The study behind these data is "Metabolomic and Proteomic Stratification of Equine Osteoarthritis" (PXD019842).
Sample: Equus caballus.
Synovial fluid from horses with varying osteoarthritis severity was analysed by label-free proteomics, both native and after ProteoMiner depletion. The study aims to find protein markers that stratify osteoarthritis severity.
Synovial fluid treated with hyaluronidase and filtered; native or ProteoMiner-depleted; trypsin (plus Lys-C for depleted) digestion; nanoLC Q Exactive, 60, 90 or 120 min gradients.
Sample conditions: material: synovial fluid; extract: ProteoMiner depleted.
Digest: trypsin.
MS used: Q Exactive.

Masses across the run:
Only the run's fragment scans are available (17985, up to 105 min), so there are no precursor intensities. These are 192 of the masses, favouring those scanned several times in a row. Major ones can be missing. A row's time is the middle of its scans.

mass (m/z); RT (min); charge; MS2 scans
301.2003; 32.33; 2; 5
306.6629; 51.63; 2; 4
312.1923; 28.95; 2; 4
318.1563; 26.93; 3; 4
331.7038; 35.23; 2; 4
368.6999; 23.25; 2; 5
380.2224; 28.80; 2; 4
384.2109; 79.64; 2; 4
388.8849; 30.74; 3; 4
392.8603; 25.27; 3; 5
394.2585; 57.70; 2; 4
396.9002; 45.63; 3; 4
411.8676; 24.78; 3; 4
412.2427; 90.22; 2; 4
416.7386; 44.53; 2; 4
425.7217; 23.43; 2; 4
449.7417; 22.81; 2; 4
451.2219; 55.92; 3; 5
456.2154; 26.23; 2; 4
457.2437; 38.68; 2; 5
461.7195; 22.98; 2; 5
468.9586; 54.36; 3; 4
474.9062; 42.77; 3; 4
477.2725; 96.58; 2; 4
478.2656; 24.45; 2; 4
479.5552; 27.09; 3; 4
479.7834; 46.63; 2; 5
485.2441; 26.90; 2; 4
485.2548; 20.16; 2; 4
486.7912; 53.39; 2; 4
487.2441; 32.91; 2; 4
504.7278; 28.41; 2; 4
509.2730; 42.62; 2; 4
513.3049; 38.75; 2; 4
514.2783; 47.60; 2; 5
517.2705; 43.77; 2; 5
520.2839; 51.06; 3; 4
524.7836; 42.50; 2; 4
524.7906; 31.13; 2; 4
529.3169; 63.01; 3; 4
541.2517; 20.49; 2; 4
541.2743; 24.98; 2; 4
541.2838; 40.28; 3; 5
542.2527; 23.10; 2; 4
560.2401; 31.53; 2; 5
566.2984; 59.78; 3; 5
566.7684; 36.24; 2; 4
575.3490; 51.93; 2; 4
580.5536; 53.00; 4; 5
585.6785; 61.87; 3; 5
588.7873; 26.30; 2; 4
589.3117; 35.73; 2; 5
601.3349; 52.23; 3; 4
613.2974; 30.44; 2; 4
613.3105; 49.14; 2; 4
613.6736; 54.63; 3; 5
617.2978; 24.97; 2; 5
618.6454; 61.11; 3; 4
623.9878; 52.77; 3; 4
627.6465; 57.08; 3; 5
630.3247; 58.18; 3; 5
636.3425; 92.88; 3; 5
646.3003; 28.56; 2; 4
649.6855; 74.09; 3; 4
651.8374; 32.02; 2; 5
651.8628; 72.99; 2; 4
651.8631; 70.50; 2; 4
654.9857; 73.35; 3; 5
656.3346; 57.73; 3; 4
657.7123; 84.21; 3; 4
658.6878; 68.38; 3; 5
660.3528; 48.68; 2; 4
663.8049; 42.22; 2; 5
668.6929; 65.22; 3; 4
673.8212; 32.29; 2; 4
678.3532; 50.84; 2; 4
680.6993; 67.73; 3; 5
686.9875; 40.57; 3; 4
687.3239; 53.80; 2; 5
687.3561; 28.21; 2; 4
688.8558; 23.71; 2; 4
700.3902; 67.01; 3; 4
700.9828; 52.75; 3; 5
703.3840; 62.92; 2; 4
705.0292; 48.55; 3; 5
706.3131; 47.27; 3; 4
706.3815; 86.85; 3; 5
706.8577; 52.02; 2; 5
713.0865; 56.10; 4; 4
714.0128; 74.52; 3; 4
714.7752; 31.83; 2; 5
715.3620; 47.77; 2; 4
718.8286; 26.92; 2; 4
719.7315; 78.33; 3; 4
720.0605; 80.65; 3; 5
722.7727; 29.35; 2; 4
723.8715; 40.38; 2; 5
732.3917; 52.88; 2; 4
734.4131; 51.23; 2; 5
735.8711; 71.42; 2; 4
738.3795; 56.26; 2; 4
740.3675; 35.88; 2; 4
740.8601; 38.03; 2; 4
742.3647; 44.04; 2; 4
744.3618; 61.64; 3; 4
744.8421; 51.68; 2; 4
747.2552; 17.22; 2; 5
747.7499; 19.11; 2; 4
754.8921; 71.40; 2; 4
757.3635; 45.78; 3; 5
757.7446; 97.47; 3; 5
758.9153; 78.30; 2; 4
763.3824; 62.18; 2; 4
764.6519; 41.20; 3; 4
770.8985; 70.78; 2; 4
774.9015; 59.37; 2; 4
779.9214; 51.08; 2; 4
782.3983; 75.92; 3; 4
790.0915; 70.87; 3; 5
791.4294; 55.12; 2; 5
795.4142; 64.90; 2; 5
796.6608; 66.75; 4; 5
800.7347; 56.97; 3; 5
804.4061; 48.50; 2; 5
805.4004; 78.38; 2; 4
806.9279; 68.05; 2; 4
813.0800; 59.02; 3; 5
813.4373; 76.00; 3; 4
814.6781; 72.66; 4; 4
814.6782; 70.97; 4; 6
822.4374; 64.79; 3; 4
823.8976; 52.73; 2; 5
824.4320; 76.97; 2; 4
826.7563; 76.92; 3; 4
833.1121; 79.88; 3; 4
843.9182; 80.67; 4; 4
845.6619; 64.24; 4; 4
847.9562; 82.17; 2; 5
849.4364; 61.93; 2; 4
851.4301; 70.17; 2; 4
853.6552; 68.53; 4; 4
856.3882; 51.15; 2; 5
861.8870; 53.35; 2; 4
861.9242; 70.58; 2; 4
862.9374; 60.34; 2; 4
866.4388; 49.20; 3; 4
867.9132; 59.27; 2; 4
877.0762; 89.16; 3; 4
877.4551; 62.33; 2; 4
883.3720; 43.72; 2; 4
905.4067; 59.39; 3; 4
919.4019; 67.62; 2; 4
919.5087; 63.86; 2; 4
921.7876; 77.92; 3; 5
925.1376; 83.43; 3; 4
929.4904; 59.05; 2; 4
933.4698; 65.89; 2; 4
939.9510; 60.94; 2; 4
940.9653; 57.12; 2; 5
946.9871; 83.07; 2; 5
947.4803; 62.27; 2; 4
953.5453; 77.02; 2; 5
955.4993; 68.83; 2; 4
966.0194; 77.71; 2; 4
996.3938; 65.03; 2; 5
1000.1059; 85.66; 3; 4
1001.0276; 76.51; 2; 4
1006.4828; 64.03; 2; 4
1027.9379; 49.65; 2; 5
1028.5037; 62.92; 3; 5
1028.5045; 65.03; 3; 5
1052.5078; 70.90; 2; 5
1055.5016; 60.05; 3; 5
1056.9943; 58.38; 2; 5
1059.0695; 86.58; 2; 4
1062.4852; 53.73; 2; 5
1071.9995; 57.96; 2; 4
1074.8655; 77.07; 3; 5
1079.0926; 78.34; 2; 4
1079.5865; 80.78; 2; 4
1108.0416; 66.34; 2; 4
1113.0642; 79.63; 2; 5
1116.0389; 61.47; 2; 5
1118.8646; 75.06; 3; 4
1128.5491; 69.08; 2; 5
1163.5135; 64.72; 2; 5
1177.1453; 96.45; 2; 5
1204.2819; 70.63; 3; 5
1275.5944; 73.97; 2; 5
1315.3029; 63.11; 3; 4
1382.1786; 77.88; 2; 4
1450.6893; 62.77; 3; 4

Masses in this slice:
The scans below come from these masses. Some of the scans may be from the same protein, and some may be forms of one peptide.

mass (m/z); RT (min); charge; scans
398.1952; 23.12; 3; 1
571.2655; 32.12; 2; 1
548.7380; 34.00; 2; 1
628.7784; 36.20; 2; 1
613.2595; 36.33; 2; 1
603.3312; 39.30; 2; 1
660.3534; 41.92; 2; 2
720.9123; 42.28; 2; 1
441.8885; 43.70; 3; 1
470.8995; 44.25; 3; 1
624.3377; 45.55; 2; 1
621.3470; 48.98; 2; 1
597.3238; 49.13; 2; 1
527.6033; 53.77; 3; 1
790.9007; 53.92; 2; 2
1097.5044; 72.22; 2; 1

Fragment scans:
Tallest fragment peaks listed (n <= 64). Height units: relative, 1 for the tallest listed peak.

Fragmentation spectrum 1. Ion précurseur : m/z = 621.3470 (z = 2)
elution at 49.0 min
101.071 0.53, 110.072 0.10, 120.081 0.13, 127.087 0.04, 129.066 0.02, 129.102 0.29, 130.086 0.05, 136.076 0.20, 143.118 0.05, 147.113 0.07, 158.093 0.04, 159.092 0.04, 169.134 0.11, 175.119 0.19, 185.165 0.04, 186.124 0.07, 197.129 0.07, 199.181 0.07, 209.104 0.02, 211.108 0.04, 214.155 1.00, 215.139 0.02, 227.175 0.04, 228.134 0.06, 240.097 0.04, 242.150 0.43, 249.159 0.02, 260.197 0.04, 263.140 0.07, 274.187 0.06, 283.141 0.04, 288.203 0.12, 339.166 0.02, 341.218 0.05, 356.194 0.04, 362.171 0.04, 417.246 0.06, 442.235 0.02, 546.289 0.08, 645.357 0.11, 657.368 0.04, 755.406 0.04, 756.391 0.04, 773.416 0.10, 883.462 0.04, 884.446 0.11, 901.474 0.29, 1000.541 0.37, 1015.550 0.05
Matched peaks: a1 101.071, b1 129.066, y1-NH3 158.093, y1 175.119, a2 214.155, internal VQ 228.134, b2 242.150, y2 288.203, b3 341.218, internal VQQ 356.194, y3 417.246, y7-H2O^2 442.235, y4 546.289, y5 645.357, y6-H2O 755.406, y6-NH3 756.391, y6 773.416, y7-H2O 883.462, y7-NH3 884.446, y7 901.474, y8 1000.541
Candidate: [Carbamidomethyl]-ALVQQVEELR (80%)
From: Apolipoprotein A-IV (APOA4, A0A5F5PEE6), if the peptide is right

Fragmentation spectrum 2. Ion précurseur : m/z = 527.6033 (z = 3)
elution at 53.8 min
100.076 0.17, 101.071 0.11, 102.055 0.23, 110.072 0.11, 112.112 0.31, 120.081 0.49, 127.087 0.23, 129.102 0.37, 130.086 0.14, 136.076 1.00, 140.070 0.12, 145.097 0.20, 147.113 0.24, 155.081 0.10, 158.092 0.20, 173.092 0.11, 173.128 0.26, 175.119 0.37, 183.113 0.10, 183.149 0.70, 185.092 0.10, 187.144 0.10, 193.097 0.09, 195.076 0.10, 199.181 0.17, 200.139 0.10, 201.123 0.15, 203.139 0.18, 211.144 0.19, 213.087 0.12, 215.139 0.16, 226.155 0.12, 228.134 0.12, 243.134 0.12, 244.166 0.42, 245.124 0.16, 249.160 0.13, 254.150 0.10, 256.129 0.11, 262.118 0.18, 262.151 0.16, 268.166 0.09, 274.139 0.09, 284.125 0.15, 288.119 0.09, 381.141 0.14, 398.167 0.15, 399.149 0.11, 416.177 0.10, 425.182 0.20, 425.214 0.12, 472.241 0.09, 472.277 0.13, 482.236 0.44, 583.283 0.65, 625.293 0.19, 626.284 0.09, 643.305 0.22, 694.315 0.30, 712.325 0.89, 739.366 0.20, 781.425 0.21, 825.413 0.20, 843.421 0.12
Matched peaks: a1 101.071, immonium E 102.055, immonium Y 136.076, a2 158.092, y1 175.119, internal TL-CO 187.144, internal LN-CO 200.139, internal TL 215.139, internal LN 228.134, internal LE 243.134, y2-NH3 245.124, y2 262.151, internal GET 288.119, b4-H2O 398.167, b4-NH3 399.149, b4 416.177, y3 425.214, y4 482.236, y5 583.283, b6-H2O 625.293, b6-NH3 626.284, b6 643.305, y6-H2O 694.315, y6 712.325, b7-NH3 739.366, y7 825.413
Candidate: QGETLNLLETGYSR (99%)
From: Extracellular matrix protein 1 (ECM1, F6QYS3)

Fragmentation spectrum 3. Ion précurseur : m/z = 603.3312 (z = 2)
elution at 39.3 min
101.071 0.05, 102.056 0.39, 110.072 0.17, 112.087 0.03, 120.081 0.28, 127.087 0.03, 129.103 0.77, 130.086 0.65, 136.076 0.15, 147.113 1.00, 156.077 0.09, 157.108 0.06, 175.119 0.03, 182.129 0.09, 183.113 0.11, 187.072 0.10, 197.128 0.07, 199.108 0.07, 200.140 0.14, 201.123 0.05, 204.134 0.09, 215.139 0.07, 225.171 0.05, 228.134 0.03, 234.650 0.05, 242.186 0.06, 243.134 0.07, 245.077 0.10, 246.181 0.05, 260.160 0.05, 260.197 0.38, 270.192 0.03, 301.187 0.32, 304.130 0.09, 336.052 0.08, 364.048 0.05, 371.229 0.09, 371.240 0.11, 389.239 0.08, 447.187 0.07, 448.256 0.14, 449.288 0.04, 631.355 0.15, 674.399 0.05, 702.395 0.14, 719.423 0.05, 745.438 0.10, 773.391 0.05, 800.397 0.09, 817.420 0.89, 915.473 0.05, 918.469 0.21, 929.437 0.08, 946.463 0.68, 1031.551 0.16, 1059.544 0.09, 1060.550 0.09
Matched peaks: immonium E 102.056, immonium R-NH3 112.087, y1-H2O 129.103, y1-NH3 130.086, immonium Y 136.076, y1 147.113, internal AD 187.072, internal LT-H2O 197.128, internal TP 199.108, internal LT 215.139, y2-H2O 242.186, internal EL 243.134, internal DE 245.077, y2 260.197, b2 270.192, y3-H2O 371.229, b3 371.240, y3 389.239, internal PYAD 447.187, b5 631.355, a6 674.399, b6 702.395, b7-NH3 800.397, b7 817.420, a8 918.469, b8-NH3 929.437, b8 946.463, a9 1031.551, b9 1059.544, b9+i 1060.550
Candidate: RLTPYADELK (99%)
From: Apolipoprotein A-IV (APOA4, A0A5F5PEE6)

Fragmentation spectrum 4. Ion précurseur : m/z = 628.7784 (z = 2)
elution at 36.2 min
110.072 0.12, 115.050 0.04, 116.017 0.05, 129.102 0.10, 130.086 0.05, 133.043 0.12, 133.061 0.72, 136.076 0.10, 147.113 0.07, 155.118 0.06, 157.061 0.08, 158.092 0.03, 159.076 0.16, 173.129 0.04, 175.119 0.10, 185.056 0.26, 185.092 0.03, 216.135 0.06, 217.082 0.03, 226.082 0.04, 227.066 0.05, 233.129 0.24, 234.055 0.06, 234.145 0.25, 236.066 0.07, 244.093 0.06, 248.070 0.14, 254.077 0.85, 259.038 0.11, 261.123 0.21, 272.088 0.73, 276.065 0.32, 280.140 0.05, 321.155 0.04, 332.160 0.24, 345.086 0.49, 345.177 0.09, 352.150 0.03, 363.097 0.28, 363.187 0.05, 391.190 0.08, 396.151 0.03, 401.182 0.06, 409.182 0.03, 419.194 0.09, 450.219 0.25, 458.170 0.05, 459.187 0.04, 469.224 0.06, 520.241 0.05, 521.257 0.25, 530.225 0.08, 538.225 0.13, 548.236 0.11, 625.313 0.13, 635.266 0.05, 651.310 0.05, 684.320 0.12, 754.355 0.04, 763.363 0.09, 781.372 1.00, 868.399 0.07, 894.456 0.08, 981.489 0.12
Matched peaks: y1-H2O 129.102, y1-NH3 130.086, immonium C(cam) 133.043, immonium Y 136.076, y1 147.113, internal AS 159.076, y2-H2O 216.135, internal SE 217.082, internal PY-CO 233.129, y2 234.145, a2 248.070, internal PY 261.123, b2 276.065, internal PYA 332.160, b3-H2O 345.086, y3-H2O 345.177, b3 363.097, y3 363.187, y7^2 391.190, internal PYAS 419.194, y4 450.219, b4-H2O 458.170, y5 521.257, internal PYASE 548.236, internal PYASES 635.266, y6 684.320, y7-H2O 763.363, y7 781.372, y8 894.456, y9 981.489
Candidate: DC[Carbamidomethyl]SLPYASESK (99%)
From: Fibulin-1 (FBLN1, A0A3Q2GXX5)

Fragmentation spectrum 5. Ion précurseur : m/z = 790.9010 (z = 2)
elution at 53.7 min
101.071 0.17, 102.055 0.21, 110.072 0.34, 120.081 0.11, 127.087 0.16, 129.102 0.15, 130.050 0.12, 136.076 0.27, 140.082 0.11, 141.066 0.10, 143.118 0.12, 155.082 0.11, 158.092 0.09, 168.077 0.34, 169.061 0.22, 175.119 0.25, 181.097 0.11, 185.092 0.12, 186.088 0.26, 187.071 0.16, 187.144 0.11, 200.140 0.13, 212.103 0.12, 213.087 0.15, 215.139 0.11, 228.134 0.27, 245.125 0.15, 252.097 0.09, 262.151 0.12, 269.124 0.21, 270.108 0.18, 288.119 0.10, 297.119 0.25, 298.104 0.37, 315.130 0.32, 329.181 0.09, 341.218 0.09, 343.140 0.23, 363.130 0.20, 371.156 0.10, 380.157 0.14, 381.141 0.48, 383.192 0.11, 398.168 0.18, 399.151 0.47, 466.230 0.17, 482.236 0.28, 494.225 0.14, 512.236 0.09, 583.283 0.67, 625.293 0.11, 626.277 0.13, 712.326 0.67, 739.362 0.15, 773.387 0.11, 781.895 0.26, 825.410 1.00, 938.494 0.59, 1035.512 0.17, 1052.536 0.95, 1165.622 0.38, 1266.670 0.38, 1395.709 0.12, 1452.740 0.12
Same neutral mass as scan 2, in a different charge state and at about the same time. Recurring here: scan 2's y1, y2, y4, y5, y6 and y7.
Matched peaks: a1 101.071, immonium E 102.055, immonium Y 136.076, a2 158.092, b2-H2O 168.077, b2-NH3 169.061, y1 175.119, b2 186.088, internal GE 187.071, internal TL-CO 187.144, internal LN-CO 200.140, internal TL 215.139, internal LN 228.134, y2-NH3 245.125, y2 262.151, internal GET-H2O 270.108, internal GET 288.119, b3-H2O 297.119, b3-NH3 298.104, b3 315.130, internal TLN 329.181, internal LNL 341.218, b4-H2O 398.168, b4-NH3 399.151, y4 482.236, b5-NH3 512.236, y5 583.283, b6-H2O 625.293, b6-NH3 626.277, y6 712.326, b7-NH3 739.362, precursor-H2O^2 781.895, y7 825.410, y8 938.494, y9-NH3 1035.512, y9 1052.536, y10 1165.622, y11 1266.670, y12 1395.709, y13 1452.740
Candidate: QGETLNLLETGYSR (99%)
From: Extracellular matrix protein 1 (ECM1, F6QYS3)

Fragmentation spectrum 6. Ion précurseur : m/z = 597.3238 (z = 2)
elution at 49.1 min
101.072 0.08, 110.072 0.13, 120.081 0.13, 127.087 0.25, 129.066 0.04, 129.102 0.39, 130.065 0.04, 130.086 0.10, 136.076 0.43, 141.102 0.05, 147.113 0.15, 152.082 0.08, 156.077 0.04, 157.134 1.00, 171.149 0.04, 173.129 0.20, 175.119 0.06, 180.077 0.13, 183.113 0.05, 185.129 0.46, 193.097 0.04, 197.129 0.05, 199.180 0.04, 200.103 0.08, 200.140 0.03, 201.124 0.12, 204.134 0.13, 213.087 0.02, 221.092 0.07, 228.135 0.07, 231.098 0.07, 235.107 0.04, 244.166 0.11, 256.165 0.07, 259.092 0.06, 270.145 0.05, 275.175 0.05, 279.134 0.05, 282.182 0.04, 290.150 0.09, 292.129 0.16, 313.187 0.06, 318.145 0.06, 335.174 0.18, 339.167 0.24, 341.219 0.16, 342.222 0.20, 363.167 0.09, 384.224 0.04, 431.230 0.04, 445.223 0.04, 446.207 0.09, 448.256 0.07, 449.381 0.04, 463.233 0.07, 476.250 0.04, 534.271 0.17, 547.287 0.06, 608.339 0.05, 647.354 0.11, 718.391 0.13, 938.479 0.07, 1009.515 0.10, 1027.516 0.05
Matched peaks: immonium Q 101.072, internal AG 129.066, y1-H2O 129.102, y1-NH3 130.086, immonium Y 136.076, y1 147.113, a2 157.134, b2 185.129, internal GY-CO 193.097, internal AQ 200.103, y2 204.134, internal GY 221.092, internal YA 235.107, b3 256.165, internal AGY 292.129, b4 313.187, y3-NH3 318.145, y3 335.174, internal AGYA 363.167, internal ALAQ 384.224, y4-H2O 445.223, y4-NH3 446.207, a5 448.256, y4 463.233, b5 476.250, y5 534.271, b6 547.287, y6 647.354, y7 718.391, y9 938.479, y10 1009.515
Candidate: AIAGYALAQMGK (99%)
From: Complement C3 (C3, A0A9L0RG95)

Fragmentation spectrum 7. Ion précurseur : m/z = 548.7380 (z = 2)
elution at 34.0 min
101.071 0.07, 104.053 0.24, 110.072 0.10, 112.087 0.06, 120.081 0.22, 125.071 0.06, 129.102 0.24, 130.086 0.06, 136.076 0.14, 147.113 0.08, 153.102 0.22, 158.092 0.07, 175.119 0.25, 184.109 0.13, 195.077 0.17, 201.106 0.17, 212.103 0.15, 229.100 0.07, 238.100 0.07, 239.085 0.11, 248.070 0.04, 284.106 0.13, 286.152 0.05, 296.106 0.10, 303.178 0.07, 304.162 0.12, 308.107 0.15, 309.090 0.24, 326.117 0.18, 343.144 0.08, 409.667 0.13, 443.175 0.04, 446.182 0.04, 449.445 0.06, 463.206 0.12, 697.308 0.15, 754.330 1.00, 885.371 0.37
Matched peaks: immonium Q 101.071, immonium M 104.053, immonium R-NH3 112.087, immonium F 120.081, y1-NH3 158.092, y1 175.119, a2 184.109, b2-NH3 195.077, internal PM-CO 201.106, b2 212.103, internal PM 229.100, internal SC[Carbamidomethyl] 248.070, y2-NH3 286.152, y2 303.178, b3-NH3 326.117, b3 343.144, y3-NH3 446.182, y3 463.206, y5 697.308, y6 754.330, y7 885.371
Candidate: NPMGFSC[Carbamidomethyl]QR (99%)
From: Complement C3 (C3, A0A9L0RG95)

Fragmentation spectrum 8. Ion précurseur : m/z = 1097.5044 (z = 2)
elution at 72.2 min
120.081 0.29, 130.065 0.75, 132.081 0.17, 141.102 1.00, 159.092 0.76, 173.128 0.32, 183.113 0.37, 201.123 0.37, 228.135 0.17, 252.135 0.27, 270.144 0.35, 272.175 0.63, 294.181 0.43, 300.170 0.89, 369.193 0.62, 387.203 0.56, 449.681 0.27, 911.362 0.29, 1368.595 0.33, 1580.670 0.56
Matched peaks: immonium F 120.081, immonium W 159.092, internal SL-CO 173.128, internal SL-H2O 183.113, internal SL 201.123, internal LN 228.135, a2 272.175, y2 294.181, b2 300.170, b3-H2O 369.193, b3 387.203, y7 911.362, y11 1368.595, y13 1580.670
Candidate: LWSLNPDTGLWEEEDDFK (90%)
From: Cartilage intermediate layer protein (CILP, F7C2J3)

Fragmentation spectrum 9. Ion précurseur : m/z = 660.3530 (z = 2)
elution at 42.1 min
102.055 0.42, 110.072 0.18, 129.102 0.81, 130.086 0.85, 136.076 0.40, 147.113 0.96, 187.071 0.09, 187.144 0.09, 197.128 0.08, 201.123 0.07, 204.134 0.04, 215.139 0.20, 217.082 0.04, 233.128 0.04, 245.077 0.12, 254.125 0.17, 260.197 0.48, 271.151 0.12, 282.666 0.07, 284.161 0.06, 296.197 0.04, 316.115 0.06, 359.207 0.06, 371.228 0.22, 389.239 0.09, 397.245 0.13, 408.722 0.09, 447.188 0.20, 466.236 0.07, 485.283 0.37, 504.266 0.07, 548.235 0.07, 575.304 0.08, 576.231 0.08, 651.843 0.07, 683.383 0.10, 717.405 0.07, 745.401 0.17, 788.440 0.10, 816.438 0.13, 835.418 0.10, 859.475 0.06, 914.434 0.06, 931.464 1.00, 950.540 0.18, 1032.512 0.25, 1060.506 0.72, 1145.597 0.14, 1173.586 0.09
Against scan 3, the neutral mass is about 114.04 Da heavier. The peaks in common include scan 3's y1, y2 and y3. Shifted by that mass: scan 3's b3 to 485.283 (b4 here), b5 to 745.401 (b6 here), b6 to 816.438 (b7 here), b7 to 931.464 (b8 here), b8 to 1060.506 (b9 here).
Matched peaks: immonium E 102.055, y1-H2O 129.102, y1-NH3 130.086, immonium Y 136.076, y1 147.113, internal AD 187.071, internal LT-CO 187.144, internal LT-H2O 197.128, internal LT 215.139, internal DE-CO 217.082, internal DE 245.077, b2-NH3 254.125, y2 260.197, b2 271.151, b5-H2O^2 282.666, internal ADE 316.115, y3-H2O 371.228, y3 389.239, b7^2 408.722, internal PYAD 447.188, b8^2 466.236, b4 485.283, y4 504.266, y5 575.304, internal PYADE 576.231, precursor-NH3^2 651.843, a6 717.405, b6 745.401, a7 788.440, b7 816.438, y7 835.418, b8-NH3 914.434, b8 931.464, a9 1032.512, b9 1060.506, a10 1145.597, b10 1173.586
Candidate: NRLTPYADELK (99%)
From: Apolipoprotein A-IV (APOA4, A0A5F5PEE6)

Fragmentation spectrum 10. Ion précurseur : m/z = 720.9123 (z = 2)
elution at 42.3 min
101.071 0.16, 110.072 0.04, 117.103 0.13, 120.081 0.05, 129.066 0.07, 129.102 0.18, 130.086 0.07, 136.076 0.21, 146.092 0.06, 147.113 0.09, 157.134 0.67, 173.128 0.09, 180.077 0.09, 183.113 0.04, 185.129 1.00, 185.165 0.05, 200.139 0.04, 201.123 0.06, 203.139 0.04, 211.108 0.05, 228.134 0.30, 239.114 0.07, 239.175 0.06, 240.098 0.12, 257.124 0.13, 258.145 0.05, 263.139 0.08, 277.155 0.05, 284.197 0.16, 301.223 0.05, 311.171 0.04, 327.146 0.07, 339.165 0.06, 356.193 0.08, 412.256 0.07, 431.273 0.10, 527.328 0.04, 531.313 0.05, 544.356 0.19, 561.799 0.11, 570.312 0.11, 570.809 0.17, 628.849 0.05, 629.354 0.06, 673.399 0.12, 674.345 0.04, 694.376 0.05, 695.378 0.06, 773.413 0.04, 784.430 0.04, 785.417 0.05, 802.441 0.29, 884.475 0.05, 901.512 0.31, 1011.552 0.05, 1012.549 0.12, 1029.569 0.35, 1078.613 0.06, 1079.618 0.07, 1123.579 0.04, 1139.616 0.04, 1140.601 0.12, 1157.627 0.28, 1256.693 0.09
Matched peaks: immonium Q 101.071, y1-H2O 129.102, y1-NH3 130.086, y1 147.113, a2 157.134, b2 185.129, internal VQ-CO 200.139, internal VQ 228.134, internal QQ 257.124, y2-NH3 258.145, b3 284.197, internal VQQ 356.193, b4 412.256, y3 431.273, y4-NH3 527.328, y4 544.356, y9-H2O^2 570.312, y9-NH3^2 570.809, y10^2 628.849, y10^2+i 629.354, y5 673.399, y6-H2O 784.430, y6-NH3 785.417, y6 802.441, y7 901.512, y8-H2O 1011.552, y8-NH3 1012.549, y8 1029.569, y9-H2O 1139.616, y9-NH3 1140.601, y9 1157.627, y10 1256.693
Candidate: ALVQQVEELRQK (99%)
From: Apolipoprotein A-IV (APOA4, A0A5F5PEE6)

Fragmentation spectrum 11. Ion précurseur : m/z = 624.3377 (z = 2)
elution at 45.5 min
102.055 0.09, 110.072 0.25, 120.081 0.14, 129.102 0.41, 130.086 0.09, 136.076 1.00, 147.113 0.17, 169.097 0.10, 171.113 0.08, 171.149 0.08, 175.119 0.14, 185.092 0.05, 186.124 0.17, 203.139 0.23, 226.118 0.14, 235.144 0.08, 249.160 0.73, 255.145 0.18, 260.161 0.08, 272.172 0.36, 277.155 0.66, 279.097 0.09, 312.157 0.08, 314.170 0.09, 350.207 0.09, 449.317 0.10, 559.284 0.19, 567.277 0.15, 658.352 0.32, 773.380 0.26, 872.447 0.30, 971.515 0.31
Matched peaks: immonium E 102.055, immonium Y 136.076, y1 175.119, a2 249.160, y2-NH3 255.145, y2 272.172, b2 277.155, internal VVD 314.170, y5 559.284, y6 658.352, y7 773.380, y8 872.447, y9 971.515
Candidate: IYVVDVGTEPR (99%)
From: Methanethiol oxidase (SELENBP1, F7CI32)

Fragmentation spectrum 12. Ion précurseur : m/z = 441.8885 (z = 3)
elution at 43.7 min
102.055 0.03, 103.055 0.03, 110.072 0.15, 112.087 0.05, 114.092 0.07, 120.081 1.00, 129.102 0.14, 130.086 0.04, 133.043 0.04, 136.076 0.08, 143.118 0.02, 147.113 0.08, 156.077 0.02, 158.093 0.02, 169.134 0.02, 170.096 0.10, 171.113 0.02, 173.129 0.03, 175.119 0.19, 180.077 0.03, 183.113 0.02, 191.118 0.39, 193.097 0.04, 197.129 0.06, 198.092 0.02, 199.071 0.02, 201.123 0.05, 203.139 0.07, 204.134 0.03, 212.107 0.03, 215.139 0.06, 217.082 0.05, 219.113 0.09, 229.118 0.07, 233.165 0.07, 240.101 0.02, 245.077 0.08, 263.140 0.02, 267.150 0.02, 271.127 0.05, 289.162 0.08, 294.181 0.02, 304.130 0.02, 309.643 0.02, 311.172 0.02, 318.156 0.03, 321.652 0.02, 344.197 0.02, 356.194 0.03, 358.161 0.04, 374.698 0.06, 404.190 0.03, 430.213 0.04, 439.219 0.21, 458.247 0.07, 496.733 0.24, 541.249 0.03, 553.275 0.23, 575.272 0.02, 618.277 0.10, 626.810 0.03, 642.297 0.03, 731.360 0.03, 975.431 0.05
Matched peaks: immonium E 102.055, immonium R-NH3 112.087, immonium F 120.081, immonium C(cam) 133.043, y1-NH3 158.093, y1 175.119, a2 191.118, internal ID-CO 201.123, internal DE-CO 217.082, b2 219.113, internal ID 229.118, internal DE 245.077, y5-NH3^2 309.643, y5^2 318.156, internal IDE 358.161, y6^2 374.698, y7-H2O^2 430.213, y7^2 439.219, y4-NH3 458.247, y8^2 496.733, y9^2 553.275, b10^2 575.272, y5-NH3 618.277, y10^2 626.810, y6-NH3 731.360, b9-H2O 975.431
Candidate: AFIDELC[Carbamidomethyl]GSRR (99%)
From: Extracellular matrix protein 1 (ECM1, F6QYS3)

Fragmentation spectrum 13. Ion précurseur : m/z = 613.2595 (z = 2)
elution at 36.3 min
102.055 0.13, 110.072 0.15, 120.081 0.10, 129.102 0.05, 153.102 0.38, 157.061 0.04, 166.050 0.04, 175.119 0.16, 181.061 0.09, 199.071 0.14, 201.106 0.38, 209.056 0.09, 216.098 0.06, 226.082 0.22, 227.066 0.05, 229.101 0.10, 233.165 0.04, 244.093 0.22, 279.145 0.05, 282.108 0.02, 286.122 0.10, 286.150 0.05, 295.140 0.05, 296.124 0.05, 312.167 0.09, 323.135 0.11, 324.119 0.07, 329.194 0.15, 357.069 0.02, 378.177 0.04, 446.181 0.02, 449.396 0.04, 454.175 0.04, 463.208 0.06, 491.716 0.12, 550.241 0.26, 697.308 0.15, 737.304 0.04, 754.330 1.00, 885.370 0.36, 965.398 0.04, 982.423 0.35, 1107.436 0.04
Against scan 7, this peptide measures about 129.04 Da heavier. The peaks in common include that scan's y1, y3, y5, y6 and y7.
Matched peaks: a1 102.055, immonium F 120.081, y1 175.119, internal PM-CO 201.106, a2 216.098, b2-H2O 226.082, b2-NH3 227.066, internal PM 229.101, b2 244.093, internal PMG 286.122, y2-NH3 286.150, b3-H2O 323.135, b3-NH3 324.119, y3-NH3 446.181, b4-H2O 454.175, y3 463.208, y8^2 491.716, y4 550.241, y5 697.308, y6-NH3 737.304, y6 754.330, y7 885.370, y8-NH3 965.398, y8 982.423
Candidate: ENPMGFSC[Carbamidomethyl]QR (99%)
From: Complement C3 (C3, A0A9L0RG95)

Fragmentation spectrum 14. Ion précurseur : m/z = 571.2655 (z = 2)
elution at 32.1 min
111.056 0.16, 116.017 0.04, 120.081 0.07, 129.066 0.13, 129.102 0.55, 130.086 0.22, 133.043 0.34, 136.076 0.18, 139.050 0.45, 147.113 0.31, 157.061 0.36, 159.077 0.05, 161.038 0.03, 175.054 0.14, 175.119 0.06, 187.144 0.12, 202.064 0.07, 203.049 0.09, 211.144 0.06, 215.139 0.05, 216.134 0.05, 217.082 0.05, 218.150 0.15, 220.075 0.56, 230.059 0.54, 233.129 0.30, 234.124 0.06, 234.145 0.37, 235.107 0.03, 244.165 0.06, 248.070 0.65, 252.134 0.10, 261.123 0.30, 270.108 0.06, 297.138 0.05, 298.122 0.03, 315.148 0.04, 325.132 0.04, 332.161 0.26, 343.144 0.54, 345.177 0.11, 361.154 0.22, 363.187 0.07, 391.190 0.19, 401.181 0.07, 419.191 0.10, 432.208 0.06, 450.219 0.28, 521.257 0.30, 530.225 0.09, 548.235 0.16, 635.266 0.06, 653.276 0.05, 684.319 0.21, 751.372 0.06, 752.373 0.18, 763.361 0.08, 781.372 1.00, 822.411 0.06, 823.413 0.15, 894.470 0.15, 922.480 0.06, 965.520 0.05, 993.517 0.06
Compared with scan 4, the neutral mass is about 115.03 Da lighter. Shared peaks include scan 4's y1, y2, y3, y4, y5, y6, y7 and y7^2. Moved by the same mass: that scan's b3 to 248.070 (b2 here).
Matched peaks: y1-H2O 129.102, y1-NH3 130.086, a1 133.043, immonium Y 136.076, y1 147.113, internal AS 159.077, internal LP 211.144, y2-H2O 216.134, internal SE 217.082, a2 220.075, b2-H2O 230.059, internal PY-CO 233.129, y2 234.145, internal YA 235.107, b2 248.070, internal PY 261.123, internal PYA 332.161, b3-H2O 343.144, y3-H2O 345.177, b3 361.154, y3 363.187, y7^2 391.190, internal PYAS 419.191, y4-H2O 432.208, y4 450.219, y5 521.257, internal PYASE 548.235, internal PYASES 635.266, y6 684.319, y7-H2O 763.361, y7 781.372
Candidate: C[Carbamidomethyl]SLPYASESK (99%)
From: Fibulin-1 (FBLN1, A0A3Q2GXX5)

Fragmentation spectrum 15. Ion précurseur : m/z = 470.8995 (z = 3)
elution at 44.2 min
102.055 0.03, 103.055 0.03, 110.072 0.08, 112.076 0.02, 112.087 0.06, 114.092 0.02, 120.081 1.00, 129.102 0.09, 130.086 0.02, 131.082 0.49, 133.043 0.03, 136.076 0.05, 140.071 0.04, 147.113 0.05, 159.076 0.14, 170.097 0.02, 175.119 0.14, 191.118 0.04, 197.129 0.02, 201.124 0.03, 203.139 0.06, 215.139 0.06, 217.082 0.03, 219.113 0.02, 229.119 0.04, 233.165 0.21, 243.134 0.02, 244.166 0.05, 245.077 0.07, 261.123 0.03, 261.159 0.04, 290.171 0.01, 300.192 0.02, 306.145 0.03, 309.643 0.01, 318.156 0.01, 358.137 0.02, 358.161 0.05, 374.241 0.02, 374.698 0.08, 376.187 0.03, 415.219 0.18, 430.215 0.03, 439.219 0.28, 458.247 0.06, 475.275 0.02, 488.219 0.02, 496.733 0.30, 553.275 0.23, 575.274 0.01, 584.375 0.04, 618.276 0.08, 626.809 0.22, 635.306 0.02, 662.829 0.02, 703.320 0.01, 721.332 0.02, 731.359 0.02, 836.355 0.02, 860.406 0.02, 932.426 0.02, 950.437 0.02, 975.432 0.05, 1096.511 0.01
Relative to scan 12, this peptide measures about 87.03 Da heavier. Shared peaks include scan 12's y1, y5^2, y6^2, y7^2, y8^2, y9^2 and y10^2. Moved by the same mass: that scan's b2 to 306.145 (b3 here).
Matched peaks: immonium E 102.055, immonium R-NH3 112.087, immonium F 120.081, a2 131.082, immonium C(cam) 133.043, b2 159.076, y1 175.119, internal AF-CO 191.118, internal ID-CO 201.124, internal EL-CO 215.139, internal DE-CO 217.082, internal AF 219.113, internal ID 229.119, internal FI-CO 233.165, internal EL 243.134, internal DE 245.077, internal FI 261.159, b3 306.145, y5-NH3^2 309.643, y5^2 318.156, internal IDE 358.161, y6^2 374.698, internal FID 376.187, y7-H2O^2 430.215, y7^2 439.219, y4-NH3 458.247, y4 475.275, y8-NH3^2 488.219, y8^2 496.733, y9^2 553.275, y5-NH3 618.276, y10^2 626.809, y5 635.306, y6-NH3 731.359, y7-NH3 860.406, b9-H2O 975.432
Candidate: SAFIDELC[Carbamidomethyl]GSRR (99%)
From: Extracellular matrix protein 1 (ECM1, F6QYS3)

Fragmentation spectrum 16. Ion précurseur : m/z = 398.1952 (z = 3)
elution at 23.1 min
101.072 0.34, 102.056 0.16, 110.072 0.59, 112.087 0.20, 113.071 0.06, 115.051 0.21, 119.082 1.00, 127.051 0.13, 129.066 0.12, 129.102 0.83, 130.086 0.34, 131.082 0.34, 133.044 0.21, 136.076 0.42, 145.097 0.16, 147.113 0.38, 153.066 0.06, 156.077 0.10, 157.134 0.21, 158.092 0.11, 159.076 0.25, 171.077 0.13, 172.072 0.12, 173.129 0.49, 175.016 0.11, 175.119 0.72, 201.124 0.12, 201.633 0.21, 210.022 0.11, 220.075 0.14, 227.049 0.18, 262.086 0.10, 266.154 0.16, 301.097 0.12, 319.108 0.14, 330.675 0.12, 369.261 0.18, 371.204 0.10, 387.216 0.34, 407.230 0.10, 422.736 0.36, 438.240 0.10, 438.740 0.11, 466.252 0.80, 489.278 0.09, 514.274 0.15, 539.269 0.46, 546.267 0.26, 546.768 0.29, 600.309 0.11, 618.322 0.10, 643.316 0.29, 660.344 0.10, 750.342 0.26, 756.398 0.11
Matched peaks: immonium E 102.056, immonium R-NH3 112.087, immonium C(cam) 133.044, y1-NH3 158.092, y1 175.119, y3^2 201.633, b2 262.086, y4^2 266.154, internal C[Carbamidomethyl]SA-H2O 301.097, internal C[Carbamidomethyl]SA 319.108, y5^2 330.675, y6^2 387.216, y7^2 422.736, y8^2 466.252, y4-NH3 514.274, y9^2 546.267, y9^2+i 546.768, y5-NH3 643.316, y5 660.344, y6-NH3 756.398
Candidate: TC[Carbamidomethyl]SAIEEARR (99%)
From: Matrilin-3 (MATN3, A0A9L0SUF5)

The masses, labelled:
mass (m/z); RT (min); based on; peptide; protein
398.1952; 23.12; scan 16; TC[Carbamidomethyl]SAIEEARR; MATN3
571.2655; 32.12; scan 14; C[Carbamidomethyl]SLPYASESK; FBLN1
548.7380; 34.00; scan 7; NPMGFSC[Carbamidomethyl]QR; Complement C3 (A0A9L0RG95)
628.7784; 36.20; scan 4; DC[Carbamidomethyl]SLPYASESK; FBLN1
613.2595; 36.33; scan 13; ENPMGFSC[Carbamidomethyl]QR; Complement C3 (A0A9L0RG95)
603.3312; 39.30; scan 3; RLTPYADELK; APOA4
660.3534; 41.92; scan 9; NRLTPYADELK; APOA4
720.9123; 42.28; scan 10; ALVQQVEELRQK; APOA4
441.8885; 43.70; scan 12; AFIDELC[Carbamidomethyl]GSRR; ECM1
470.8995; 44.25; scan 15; SAFIDELC[Carbamidomethyl]GSRR; ECM1
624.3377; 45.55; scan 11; IYVVDVGTEPR; SELENBP1
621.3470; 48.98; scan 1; [Carbamidomethyl]-ALVQQVEELR (uncertain); APOA4, if the peptide is right
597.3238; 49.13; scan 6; AIAGYALAQMGK; Complement C3 (A0A9L0RG95)
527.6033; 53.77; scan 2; QGETLNLLETGYSR; ECM1
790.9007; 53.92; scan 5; QGETLNLLETGYSR; ECM1
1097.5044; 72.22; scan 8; LWSLNPDTGLWEEEDDFK; CILP

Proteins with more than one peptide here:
- Scans 2, 5, 12 and 15: 3 peptides of Extracellular matrix protein 1 (ECM1, F6QYS3). These scans cover residues 228-241 and 488-499 of its 562 residues.
- Scans 3, 9 and 10: 3 peptides of Apolipoprotein A-IV (APOA4, A0A5F5PEE6). These scans cover residues 199-209 and 317-328 of its 381 residues. Scan 1 may belong here too.
- Scans 4 and 14: 2 peptides of Fibulin-1 (FBLN1, A0A3Q2GXX5). These scans cover residues 48-58 of its 705 residues.
- Scans 6, 7 and 13: 3 peptides of Complement C3 (C3, A0A9L0RG95). These scans cover residues 773-782 and 1263-1274 of its 1736 residues.